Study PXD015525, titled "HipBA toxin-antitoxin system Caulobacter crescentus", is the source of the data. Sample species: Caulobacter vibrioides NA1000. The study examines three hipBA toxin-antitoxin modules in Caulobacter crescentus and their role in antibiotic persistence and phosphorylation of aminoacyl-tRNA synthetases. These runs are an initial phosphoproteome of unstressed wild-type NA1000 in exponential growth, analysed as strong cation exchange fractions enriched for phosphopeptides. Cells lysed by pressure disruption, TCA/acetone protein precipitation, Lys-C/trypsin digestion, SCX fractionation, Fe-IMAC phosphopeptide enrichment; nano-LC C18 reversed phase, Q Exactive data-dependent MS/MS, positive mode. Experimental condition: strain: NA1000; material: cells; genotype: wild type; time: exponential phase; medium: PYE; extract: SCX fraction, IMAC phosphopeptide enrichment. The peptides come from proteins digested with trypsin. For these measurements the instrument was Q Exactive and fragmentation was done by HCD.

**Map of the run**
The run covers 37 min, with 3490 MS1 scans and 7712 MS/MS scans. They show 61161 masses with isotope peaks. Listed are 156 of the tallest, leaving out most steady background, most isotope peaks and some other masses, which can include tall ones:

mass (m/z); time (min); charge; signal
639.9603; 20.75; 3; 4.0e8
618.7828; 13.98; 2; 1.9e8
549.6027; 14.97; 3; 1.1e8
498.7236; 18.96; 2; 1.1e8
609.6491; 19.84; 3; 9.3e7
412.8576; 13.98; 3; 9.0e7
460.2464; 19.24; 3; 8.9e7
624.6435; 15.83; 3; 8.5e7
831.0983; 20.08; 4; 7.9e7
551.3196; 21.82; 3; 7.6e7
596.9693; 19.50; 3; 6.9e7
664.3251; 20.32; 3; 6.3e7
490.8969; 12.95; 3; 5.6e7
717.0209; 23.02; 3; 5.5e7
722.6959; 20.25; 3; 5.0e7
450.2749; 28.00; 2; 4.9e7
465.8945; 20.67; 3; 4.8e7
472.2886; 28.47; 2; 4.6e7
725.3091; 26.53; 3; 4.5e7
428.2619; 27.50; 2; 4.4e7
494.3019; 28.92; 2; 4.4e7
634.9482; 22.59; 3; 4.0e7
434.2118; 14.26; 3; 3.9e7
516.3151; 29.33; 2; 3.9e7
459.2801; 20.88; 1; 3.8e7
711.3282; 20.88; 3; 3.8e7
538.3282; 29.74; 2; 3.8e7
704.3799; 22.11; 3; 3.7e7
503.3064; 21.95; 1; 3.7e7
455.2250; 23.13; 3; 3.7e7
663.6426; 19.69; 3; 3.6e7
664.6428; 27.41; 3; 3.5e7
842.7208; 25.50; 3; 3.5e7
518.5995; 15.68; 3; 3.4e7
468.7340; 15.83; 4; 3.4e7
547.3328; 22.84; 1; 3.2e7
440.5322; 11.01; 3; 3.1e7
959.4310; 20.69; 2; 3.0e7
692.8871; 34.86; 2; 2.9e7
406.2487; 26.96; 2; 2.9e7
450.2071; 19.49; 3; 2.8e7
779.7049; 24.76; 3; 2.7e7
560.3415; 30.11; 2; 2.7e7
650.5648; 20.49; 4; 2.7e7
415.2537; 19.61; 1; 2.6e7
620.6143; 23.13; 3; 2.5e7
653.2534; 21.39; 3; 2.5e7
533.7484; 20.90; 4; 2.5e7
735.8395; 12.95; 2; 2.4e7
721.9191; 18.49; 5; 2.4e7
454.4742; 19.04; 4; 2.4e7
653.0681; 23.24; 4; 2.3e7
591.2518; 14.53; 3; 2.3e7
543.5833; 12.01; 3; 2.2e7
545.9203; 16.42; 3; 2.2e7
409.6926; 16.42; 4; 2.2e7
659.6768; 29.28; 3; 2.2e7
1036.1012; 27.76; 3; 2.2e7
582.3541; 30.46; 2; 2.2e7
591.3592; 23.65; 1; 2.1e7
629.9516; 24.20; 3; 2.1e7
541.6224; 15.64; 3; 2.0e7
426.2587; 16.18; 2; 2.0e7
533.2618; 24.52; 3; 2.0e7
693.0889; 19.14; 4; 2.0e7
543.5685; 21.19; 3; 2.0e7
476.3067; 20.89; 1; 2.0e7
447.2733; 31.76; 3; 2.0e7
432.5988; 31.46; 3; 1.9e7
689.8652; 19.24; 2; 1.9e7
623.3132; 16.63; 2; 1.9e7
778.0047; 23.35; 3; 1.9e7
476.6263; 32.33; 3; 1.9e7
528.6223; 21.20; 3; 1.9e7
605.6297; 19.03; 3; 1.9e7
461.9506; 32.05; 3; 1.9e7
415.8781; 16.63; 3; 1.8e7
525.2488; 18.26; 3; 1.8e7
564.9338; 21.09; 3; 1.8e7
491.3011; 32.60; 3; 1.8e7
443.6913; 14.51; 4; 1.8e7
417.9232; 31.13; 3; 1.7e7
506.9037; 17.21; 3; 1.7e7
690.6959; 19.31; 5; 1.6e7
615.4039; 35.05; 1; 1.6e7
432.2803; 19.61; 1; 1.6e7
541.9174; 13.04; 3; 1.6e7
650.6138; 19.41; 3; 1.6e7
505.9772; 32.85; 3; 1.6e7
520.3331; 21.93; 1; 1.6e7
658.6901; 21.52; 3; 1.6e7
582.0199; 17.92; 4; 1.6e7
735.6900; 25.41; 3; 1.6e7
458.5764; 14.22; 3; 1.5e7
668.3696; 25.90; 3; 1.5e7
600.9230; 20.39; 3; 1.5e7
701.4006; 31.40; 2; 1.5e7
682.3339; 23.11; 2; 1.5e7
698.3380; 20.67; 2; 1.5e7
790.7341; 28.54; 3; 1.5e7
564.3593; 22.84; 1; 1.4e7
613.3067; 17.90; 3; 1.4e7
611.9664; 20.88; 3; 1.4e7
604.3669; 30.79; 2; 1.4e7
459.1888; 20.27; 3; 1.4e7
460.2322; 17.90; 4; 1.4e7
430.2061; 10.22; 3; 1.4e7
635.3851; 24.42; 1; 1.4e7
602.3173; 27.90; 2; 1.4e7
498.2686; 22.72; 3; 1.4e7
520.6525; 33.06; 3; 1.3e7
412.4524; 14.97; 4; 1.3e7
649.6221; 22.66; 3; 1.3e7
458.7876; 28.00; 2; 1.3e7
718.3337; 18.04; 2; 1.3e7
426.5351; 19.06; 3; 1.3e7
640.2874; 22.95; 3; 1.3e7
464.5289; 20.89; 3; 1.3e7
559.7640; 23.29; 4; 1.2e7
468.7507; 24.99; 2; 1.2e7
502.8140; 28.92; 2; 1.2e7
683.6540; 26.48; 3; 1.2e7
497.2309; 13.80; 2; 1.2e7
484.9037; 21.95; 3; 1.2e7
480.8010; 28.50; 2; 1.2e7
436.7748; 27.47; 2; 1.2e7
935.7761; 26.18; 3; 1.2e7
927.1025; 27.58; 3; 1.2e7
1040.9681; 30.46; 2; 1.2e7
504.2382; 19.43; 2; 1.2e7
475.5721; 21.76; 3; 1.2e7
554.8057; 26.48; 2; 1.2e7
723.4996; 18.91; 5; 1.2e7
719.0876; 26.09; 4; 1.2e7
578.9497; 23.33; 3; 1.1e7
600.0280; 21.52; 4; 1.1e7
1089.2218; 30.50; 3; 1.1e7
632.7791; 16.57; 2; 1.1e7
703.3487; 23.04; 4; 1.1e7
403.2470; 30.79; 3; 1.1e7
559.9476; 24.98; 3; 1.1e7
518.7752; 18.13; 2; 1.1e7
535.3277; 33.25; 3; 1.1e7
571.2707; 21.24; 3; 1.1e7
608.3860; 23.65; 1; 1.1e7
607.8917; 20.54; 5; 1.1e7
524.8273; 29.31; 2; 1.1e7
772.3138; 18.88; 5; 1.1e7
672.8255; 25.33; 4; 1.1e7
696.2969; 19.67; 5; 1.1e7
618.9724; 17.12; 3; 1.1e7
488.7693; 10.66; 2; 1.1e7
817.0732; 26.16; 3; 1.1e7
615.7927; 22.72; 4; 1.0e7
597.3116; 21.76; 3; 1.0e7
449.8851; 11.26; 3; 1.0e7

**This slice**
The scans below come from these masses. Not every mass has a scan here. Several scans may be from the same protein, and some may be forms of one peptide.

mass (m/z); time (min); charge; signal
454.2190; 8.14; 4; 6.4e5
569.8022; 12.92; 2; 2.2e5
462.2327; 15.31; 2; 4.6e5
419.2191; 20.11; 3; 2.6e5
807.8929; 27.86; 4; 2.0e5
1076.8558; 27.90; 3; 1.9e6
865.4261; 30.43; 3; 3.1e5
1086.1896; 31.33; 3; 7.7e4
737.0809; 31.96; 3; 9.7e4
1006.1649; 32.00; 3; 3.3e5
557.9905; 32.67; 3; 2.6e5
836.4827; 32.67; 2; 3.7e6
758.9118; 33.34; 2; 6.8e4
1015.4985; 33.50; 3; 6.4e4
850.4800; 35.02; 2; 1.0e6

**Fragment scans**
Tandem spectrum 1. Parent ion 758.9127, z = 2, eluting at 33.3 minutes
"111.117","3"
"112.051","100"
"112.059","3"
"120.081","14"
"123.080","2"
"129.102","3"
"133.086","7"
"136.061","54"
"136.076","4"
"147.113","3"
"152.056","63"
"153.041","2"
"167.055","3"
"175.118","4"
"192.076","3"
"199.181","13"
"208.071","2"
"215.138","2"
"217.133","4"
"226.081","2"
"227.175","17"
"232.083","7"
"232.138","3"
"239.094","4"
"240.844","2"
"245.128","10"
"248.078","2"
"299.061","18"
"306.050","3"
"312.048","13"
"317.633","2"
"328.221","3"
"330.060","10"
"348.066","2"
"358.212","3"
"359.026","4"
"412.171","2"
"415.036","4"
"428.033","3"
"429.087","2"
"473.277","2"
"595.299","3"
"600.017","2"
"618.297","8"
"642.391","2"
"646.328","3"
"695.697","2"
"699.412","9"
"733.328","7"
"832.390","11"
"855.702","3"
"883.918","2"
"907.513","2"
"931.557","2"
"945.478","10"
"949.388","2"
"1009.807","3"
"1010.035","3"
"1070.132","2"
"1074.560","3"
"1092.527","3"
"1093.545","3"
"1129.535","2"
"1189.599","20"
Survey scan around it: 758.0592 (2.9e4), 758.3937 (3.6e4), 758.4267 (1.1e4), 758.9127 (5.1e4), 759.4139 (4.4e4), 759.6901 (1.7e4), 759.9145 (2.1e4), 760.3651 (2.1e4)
Marked peaks:
mz,ion
1189.599,y_10
227.175,b_2
120.081,F immonium
199.181,a_2
832.390,y_7
945.478,y_8
618.297,y_5
733.328,y_6
175.118,y_1
328.221,b_3
1092.527,y_9
232.138,y_2
358.212,internal PFL
595.299,y_10++
Assignment: ILTPFLVDAWEGR
Probability: 99%
From: Phosphoribosylglycinamide formyltransferase (purN, A0A0H3C8S7)

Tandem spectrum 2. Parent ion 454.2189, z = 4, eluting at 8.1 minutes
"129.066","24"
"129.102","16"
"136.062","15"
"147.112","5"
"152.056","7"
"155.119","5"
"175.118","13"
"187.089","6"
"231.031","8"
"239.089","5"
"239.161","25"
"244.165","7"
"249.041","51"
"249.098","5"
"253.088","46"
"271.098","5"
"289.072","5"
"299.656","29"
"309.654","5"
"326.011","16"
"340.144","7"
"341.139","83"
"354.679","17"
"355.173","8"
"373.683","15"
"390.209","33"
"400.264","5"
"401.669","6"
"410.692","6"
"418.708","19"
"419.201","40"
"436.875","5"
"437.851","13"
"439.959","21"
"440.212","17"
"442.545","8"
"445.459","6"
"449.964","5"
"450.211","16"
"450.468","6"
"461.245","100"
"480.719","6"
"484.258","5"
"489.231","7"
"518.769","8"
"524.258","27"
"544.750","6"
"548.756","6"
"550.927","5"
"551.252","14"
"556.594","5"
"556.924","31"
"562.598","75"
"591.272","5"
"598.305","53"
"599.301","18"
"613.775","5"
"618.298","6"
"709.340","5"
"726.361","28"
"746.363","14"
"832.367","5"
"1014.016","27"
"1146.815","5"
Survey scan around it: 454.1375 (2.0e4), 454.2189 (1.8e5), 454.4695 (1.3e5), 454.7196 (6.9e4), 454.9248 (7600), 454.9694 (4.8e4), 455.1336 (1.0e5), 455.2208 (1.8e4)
Marked peaks: nothing assigned
Assignment: unidentified

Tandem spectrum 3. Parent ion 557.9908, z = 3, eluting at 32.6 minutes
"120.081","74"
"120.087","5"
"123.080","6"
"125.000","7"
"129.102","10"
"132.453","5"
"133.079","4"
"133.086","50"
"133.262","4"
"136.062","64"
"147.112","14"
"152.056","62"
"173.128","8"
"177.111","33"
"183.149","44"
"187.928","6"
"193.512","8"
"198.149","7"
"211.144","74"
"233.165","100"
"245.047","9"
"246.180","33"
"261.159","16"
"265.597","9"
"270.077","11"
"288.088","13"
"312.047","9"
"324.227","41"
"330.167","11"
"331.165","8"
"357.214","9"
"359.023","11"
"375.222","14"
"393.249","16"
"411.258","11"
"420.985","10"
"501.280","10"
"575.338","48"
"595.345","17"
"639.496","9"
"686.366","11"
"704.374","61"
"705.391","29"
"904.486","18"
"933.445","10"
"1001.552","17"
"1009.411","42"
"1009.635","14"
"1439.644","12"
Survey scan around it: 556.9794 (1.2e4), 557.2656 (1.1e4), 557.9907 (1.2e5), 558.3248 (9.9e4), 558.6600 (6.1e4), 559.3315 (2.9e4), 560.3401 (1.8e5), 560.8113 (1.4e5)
Marked peaks:
mz,ion
233.165,a_2
120.081,F immonium
704.374,y_6
575.338,y_5
324.227,internal PLL
246.180,y_2
595.345,internal PLLSPS
1001.552,y_9
261.159,b_2
147.112,y_1
375.222,y_3
411.258,internal PLLS
330.167,internal SIE
686.366,y_6-H2O
129.102,y_1-H2O
501.280,y_9++
357.214,y_3-H2O
Assignment: LFPLLSPSIESIEVK
Probability: 99%
From: Large ribosomal subunit protein bL19 (rplS, P58167)

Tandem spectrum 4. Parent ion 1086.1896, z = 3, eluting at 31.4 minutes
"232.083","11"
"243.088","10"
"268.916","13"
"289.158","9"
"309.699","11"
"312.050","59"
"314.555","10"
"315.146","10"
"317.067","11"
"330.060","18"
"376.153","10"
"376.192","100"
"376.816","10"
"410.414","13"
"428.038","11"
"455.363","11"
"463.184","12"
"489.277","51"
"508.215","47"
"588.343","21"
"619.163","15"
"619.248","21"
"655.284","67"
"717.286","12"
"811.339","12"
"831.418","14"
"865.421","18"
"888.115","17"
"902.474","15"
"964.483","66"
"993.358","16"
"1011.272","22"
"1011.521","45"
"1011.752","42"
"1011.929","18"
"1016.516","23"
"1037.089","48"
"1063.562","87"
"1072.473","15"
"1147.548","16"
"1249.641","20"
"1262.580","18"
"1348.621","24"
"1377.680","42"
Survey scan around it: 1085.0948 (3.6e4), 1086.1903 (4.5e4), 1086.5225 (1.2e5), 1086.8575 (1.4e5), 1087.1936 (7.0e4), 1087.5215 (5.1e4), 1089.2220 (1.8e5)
Marked peaks:
mz,ion
376.192,y_3
1063.562,b_9
655.284,b_5
964.483,b_8
489.277,y_4
508.215,b_4
1377.680,b_11
1348.621,y_12
1016.516,y_9
588.343,y_5
1249.641,b_10
865.421,b_7
1147.548,y_10
902.474,y_8
831.418,y_7
315.146,internal WQ
289.158,y_2
Assignment: (+27.99)-LNDHFPLVVWQTGSGTQSNMNANEVISNR
Probability: 80%
From: Fumarate hydratase class II (fumC, Q9A6I5), if the peptide is right

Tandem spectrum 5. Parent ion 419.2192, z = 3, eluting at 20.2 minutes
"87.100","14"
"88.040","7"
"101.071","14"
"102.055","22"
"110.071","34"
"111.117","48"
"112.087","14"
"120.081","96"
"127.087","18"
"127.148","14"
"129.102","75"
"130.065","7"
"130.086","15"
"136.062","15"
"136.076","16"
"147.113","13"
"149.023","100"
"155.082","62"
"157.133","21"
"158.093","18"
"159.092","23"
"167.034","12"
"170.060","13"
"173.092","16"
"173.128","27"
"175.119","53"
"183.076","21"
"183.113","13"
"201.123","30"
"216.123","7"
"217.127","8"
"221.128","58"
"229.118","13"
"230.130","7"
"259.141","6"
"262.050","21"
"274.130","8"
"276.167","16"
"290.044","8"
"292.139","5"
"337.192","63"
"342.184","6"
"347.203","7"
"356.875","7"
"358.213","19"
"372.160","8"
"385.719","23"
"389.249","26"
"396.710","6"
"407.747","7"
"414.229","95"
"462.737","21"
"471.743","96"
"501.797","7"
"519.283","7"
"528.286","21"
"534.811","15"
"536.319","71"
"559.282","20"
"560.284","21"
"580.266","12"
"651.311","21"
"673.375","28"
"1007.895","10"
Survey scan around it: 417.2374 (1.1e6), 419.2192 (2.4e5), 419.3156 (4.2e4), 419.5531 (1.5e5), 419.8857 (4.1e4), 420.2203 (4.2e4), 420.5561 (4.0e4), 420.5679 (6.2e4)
Marked peaks:
mz,ion
471.743,y_8++
120.081,F immonium
414.229,y_7++
536.319,y_4
337.192,y_5++
155.082,internal GP
175.119,y_1
110.071,H immonium
201.123,internal LD-CO
673.375,y_5
389.249,y_3
385.719,y_6++
102.055,a_1
183.076,b_2-H2O
462.737,y_8-H2O++
528.286,y_9++
127.087,internal GP-CO
158.093,y_1-NH3
173.092,a_2
276.167,y_2
112.087,R-NH3 immonium
229.118,internal LD
88.040,D immonium
259.141,y_2-NH3
292.139,internal GPH
Assignment: EALDGPHFITR
Probability: 99%
From: Exopolyphosphatase (ppx1, A0A0H3C928)

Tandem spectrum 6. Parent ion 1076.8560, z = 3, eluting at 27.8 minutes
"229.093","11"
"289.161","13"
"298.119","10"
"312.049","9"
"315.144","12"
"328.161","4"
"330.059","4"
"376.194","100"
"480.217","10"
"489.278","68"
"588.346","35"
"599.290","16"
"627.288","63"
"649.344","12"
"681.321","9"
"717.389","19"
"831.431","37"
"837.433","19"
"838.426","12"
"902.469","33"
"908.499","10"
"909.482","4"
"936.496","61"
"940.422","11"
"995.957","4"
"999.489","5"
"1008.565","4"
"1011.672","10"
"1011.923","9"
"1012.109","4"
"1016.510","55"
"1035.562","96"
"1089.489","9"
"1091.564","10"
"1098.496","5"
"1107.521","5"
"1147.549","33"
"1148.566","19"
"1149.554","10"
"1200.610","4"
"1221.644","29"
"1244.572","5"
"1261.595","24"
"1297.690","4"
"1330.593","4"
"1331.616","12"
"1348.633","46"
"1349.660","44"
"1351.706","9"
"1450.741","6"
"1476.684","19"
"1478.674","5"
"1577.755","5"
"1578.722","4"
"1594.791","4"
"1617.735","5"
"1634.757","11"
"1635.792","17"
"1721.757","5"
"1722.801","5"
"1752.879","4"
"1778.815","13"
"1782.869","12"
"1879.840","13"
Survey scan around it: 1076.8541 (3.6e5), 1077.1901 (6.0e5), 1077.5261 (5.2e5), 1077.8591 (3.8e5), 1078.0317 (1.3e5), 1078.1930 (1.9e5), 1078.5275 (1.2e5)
Marked peaks:
mz,ion
376.194,y_3
1035.562,b_9
489.278,y_4
627.288,b_5
936.496,b_8
1016.510,y_9
1348.633,y_12
831.431,y_7
588.346,y_5
902.469,y_8
1147.549,y_10
1221.644,b_10
1261.595,y_11
1476.684,y_13
837.433,b_7
717.389,y_6
599.290,a_5
1778.815,y_17
1879.840,y_18
289.161,y_2
315.144,internal WQ
1331.616,y_12-NH3
1634.757,y_15
940.422,y_18++
908.499,a_8
480.217,b_4
1450.741,b_12
1098.496,b_20-NH3++
1577.755,y_14
1244.572,y_11-NH3
1617.735,y_15-NH3
999.489,y_9-NH3
1752.879,b_16
1594.791,b_14
995.957,y_19-NH3++
Assignment: LNDHFPLVVWQTGSGTQSNMNANEVISNR
Probability: 99%
From: Fumarate hydratase class II (fumC, Q9A6I5)

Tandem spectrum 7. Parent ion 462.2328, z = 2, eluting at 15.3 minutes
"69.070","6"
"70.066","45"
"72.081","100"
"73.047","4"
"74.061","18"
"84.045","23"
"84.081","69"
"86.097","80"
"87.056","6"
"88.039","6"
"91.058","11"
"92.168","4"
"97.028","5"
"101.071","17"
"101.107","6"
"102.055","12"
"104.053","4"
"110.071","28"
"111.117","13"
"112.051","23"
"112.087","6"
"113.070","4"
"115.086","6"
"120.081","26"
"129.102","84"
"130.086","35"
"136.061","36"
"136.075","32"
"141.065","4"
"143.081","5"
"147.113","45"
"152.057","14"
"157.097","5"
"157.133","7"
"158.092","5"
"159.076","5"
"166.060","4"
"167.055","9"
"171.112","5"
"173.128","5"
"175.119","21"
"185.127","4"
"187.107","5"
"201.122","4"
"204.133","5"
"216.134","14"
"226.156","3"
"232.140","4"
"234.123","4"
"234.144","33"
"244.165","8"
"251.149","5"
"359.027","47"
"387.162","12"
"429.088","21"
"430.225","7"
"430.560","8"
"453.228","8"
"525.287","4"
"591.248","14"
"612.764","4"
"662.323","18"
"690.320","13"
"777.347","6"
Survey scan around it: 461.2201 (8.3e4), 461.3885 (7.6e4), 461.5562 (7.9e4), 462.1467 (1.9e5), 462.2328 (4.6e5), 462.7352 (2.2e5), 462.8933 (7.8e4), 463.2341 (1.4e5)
Marked peaks: nothing assigned
Assignment: no peptide assigned

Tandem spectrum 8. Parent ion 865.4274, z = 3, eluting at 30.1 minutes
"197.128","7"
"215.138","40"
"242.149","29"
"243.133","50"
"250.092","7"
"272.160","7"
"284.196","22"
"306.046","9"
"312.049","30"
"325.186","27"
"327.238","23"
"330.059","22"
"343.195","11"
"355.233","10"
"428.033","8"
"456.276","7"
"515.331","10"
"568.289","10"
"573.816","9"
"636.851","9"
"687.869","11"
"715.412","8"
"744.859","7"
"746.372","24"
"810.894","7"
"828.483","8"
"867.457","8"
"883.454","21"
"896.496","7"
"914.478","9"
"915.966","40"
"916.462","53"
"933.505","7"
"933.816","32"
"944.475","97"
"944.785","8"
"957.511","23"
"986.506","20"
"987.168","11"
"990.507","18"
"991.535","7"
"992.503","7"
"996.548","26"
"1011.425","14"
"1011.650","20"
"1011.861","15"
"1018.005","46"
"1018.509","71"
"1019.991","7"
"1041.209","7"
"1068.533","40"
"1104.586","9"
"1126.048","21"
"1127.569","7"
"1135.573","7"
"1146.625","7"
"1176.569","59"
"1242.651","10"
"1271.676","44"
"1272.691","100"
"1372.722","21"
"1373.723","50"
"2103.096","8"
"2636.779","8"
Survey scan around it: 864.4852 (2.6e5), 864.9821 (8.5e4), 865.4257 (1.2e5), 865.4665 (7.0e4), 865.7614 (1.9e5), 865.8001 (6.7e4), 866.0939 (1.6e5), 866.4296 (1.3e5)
Marked peaks:
mz,ion
944.475,y_17++
1018.509,y_18++ 13C
1176.569,y_21++
916.462,y_16++ 13C
243.133,b_2
1018.005,y_18++
1068.533,y_19++
915.966,y_16++
215.138,a_2
242.149,internal VAA
746.372,y_13++
1126.048,y_20++
568.289,y_9++
810.894,y_14++
1135.573,y_9
Assignment: IETDTFGPIEVAADRYWGAQAQR
Probability: 90%
From: Fumarate hydratase class II (fumC, Q9A6I5)

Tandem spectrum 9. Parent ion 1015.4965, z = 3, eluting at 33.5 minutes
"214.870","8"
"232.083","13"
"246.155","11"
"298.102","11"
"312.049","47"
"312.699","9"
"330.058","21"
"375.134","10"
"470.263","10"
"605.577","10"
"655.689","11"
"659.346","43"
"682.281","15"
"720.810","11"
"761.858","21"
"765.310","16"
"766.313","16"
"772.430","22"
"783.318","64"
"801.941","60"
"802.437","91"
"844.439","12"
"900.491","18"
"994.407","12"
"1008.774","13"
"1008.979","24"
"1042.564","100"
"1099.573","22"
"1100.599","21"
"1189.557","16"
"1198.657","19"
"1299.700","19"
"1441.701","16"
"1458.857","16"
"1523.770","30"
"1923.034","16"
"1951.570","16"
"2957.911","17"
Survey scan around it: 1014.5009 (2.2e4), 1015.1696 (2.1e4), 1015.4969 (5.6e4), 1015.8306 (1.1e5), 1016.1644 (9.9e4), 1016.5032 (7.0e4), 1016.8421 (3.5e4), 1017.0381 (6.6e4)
Marked peaks:
mz,ion
783.318,b_7
659.346,y_6
1523.770,y_14
1008.979,b_19++
1099.573,y_10
772.430,y_7
900.491,y_8
766.313,b_7-NH3
765.310,b_7-H2O
682.281,b_6
246.155,y_2
Assignment: (+27.99)-THTQDATPLTLGQEFGGYAQQIENGIAR
Probability: 35%
From: Fumarate hydratase class II (fumC, Q9A6I5), if the peptide is right

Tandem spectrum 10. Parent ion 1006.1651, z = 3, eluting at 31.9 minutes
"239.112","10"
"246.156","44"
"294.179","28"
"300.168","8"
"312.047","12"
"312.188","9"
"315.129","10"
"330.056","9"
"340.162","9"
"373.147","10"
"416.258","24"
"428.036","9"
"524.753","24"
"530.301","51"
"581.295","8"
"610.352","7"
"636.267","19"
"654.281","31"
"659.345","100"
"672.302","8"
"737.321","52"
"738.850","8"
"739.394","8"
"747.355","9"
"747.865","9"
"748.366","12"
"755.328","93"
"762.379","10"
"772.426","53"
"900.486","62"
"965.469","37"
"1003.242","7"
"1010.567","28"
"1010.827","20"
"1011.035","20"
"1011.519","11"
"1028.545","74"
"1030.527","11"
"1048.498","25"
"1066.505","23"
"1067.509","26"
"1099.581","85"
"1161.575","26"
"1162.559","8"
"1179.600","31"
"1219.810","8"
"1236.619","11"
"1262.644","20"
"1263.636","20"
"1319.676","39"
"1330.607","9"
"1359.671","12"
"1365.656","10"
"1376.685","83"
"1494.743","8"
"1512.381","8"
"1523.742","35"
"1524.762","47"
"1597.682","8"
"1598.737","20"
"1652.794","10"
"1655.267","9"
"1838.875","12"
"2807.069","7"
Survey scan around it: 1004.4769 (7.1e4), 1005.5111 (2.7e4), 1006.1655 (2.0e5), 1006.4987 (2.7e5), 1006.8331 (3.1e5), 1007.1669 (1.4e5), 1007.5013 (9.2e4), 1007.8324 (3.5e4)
Marked peaks:
mz,ion
659.345,y_6
755.328,b_7
1099.581,y_10
1376.685,y_13
1028.545,y_9
900.486,y_8
772.426,y_7
737.321,b_7-H2O
530.301,y_5
246.156,y_2
1319.676,y_12
965.469,b_9
1523.742,y_14
654.281,b_6
1179.600,b_11
294.179,internal TPL-H2O
1067.509,b_10 13C
1161.575,b_11-H2O
1048.498,b_10-H2O
524.753,b_10-H2O++
416.258,y_4
1066.505,b_10
1262.644,y_11
636.267,b_6-H2O
1359.671,y_13-NH3
1236.619,b_12
1011.519,y_9-NH3
762.379,y_14++
239.112,b_2
315.129,internal QDA
1652.794,y_15
312.188,internal TPL
340.162,b_3
747.355,b_14++
581.295,b_11-H2O++
1162.559,b_11-NH3
738.850,b_14-NH3++
610.352,internal PLTLGQ
Assignment: THTQDATPLTLGQEFGGYAQQIENGIAR
Probability: 99%
From: Fumarate hydratase class II (fumC, Q9A6I5)

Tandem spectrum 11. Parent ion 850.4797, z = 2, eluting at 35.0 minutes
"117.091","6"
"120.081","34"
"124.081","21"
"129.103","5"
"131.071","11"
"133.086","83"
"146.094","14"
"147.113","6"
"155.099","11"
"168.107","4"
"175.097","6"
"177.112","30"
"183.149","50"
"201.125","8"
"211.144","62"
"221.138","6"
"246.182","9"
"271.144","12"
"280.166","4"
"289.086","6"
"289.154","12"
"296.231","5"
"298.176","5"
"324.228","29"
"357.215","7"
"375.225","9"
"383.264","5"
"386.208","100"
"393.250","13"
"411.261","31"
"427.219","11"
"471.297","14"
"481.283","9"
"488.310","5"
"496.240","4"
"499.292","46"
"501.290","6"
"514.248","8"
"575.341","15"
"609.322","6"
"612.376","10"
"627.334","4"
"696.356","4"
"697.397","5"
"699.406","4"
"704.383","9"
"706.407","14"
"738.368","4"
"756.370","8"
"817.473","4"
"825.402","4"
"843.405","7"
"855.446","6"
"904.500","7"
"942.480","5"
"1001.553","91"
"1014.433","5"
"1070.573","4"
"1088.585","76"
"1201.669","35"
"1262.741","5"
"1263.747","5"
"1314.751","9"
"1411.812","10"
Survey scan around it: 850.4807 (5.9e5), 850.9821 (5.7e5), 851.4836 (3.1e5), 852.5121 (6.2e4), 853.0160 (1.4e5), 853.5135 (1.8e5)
Against scan 3, the neutral mass is about 27.99 Da heavier. Recurring here: that scan's y_1, y_2, y_3, y_5, y_6 and y_9. Shifted by that mass: that scan's b_2 to 289.154.
Marked peaks:
mz,ion
386.208,b_3
1001.553,y_9
1088.585,y_10
211.144,internal PL
183.149,internal PL-CO
499.292,b_4
1201.669,y_11
120.081,F immonium
411.261,internal PLLS
324.228,internal PLL
575.341,y_5
706.407,y_13++
471.297,a_4
289.154,b_2
271.144,b_2-H2O
427.219,internal PSIE
612.376,b_5
1411.812,y_13
246.182,y_2
375.225,y_3
481.283,b_4-H2O
1314.751,y_12
704.383,y_6
514.248,internal PSIES
201.125,internal LS
357.215,y_3-H2O
904.500,y_8
147.113,y_1
697.397,y_13-H2O++
298.176,internal LSP
488.310,y_4
129.103,y_1-H2O
699.406,b_6
817.473,y_7
1070.573,y_10-H2O
627.334,internal PSIESI
280.166,internal LSP-H2O
Assignment: (+27.99)-LFPLLSPSIESIEVK
Probability: 85%
From: Large ribosomal subunit protein bL19 (rplS, P58167)

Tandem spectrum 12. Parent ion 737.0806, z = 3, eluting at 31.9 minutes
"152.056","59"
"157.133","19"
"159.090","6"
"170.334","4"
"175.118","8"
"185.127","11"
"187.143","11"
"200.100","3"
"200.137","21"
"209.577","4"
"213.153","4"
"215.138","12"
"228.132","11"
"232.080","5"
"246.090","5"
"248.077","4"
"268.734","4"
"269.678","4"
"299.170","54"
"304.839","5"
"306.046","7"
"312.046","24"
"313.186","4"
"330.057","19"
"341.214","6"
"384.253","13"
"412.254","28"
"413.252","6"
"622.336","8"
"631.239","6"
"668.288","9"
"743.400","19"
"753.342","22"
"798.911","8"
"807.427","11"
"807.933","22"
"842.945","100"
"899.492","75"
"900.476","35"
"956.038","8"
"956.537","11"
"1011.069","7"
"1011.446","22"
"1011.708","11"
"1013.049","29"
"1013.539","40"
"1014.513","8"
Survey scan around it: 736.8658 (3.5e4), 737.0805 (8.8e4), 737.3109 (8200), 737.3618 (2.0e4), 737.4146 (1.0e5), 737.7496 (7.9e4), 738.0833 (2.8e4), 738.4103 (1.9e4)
Marked peaks:
mz,ion
842.945,y_15++
899.492,y_16++
299.170,b_3
1013.049,y_18++
412.254,b_4
200.137,internal IN-CO
743.400,y_13++
157.133,a_2
228.132,internal IN
956.537,y_17++ 13C
185.127,b_2
807.427,y_14++
622.336,y_11++
175.118,y_1
798.911,y_14-NH3++
956.038,y_17++
341.214,internal INI
413.252,y_4-NH3
313.186,internal IAQ
200.100,internal AQ
Assignment: AINIIAQLEQEESARLLAAR
Probability: 90%
From: Large ribosomal subunit protein bL19 (rplS, P58167)

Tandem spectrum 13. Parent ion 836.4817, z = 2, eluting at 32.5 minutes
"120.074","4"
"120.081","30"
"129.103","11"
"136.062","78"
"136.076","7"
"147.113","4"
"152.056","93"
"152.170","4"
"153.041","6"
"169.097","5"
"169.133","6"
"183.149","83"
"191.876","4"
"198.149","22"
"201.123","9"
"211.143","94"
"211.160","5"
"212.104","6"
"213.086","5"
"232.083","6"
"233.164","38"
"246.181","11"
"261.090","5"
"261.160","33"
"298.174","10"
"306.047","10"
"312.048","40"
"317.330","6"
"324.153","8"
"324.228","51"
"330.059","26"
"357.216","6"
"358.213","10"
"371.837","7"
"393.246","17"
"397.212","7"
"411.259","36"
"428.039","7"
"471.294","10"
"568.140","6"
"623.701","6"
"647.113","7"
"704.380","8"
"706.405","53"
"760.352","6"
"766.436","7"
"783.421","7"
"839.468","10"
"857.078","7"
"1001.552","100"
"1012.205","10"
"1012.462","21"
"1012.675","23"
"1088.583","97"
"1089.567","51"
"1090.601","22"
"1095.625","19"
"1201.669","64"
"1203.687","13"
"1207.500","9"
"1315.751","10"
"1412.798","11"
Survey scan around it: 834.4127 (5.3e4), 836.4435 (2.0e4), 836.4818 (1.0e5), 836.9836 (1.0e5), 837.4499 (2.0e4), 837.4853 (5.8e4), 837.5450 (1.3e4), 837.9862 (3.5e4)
The same neutral mass as scan 3, at another charge and at about the same time. Recurring here: scan 3's b_2, y_1, y_2, y_6 and y_9.
Marked peaks:
mz,ion
1001.552,y_9
1088.583,y_10
1201.669,y_11
706.405,y_13++
324.228,internal PLL
233.164,a_2
411.259,internal PLLS
261.160,b_2
120.081,F immonium
129.103,y_1-H2O
246.181,y_2
471.294,b_4
358.213,b_3
298.174,internal LSP
704.380,y_6
357.216,y_3-H2O
147.113,y_1
Assignment: LFPLLSPSIESIEVK
Probability: 99%
From: Large ribosomal subunit protein bL19 (rplS, P58167)

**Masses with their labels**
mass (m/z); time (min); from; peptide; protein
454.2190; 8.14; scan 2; no label; -
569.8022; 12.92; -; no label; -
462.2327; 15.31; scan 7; no label; -
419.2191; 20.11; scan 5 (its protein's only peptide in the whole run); EALDGPHFITR; ppx1 (rests on one peptide)
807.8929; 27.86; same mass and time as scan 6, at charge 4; LNDHFPLVVWQTGSGTQSNMNANEVISNR; fumC
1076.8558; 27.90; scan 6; LNDHFPLVVWQTGSGTQSNMNANEVISNR; fumC
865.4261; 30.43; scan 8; IETDTFGPIEVAADRYWGAQAQR; fumC
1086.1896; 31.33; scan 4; (+27.99)-LNDHFPLVVWQTGSGTQSNMNANEVISNR (uncertain); fumC, if the peptide is right
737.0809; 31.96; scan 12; AINIIAQLEQEESARLLAAR; rplS
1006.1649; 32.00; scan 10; THTQDATPLTLGQEFGGYAQQIENGIAR; fumC
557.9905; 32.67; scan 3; LFPLLSPSIESIEVK; rplS
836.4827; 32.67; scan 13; LFPLLSPSIESIEVK; rplS
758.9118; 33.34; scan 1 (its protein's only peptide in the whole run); ILTPFLVDAWEGR; purN (rests on one peptide)
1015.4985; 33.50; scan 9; (+27.99)-THTQDATPLTLGQEFGGYAQQIENGIAR (only a guess); fumC, if the peptide is right
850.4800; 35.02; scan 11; (+27.99)-LFPLLSPSIESIEVK; rplS

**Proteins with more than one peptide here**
- Scans 3, 11, 12 and 13: 2 peptides of Large ribosomal subunit protein bL19 (rplS, P58167). These scans cover residues 2-21 and 79-93 of its 131 residues.
- Scans 6, 8 and 10: 3 peptides of Fumarate hydratase class II (fumC, Q9A6I5). These scans cover residues 6-28, 85-113 and 187-214 of its 463 residues. Scans 4 and 9 may belong here too.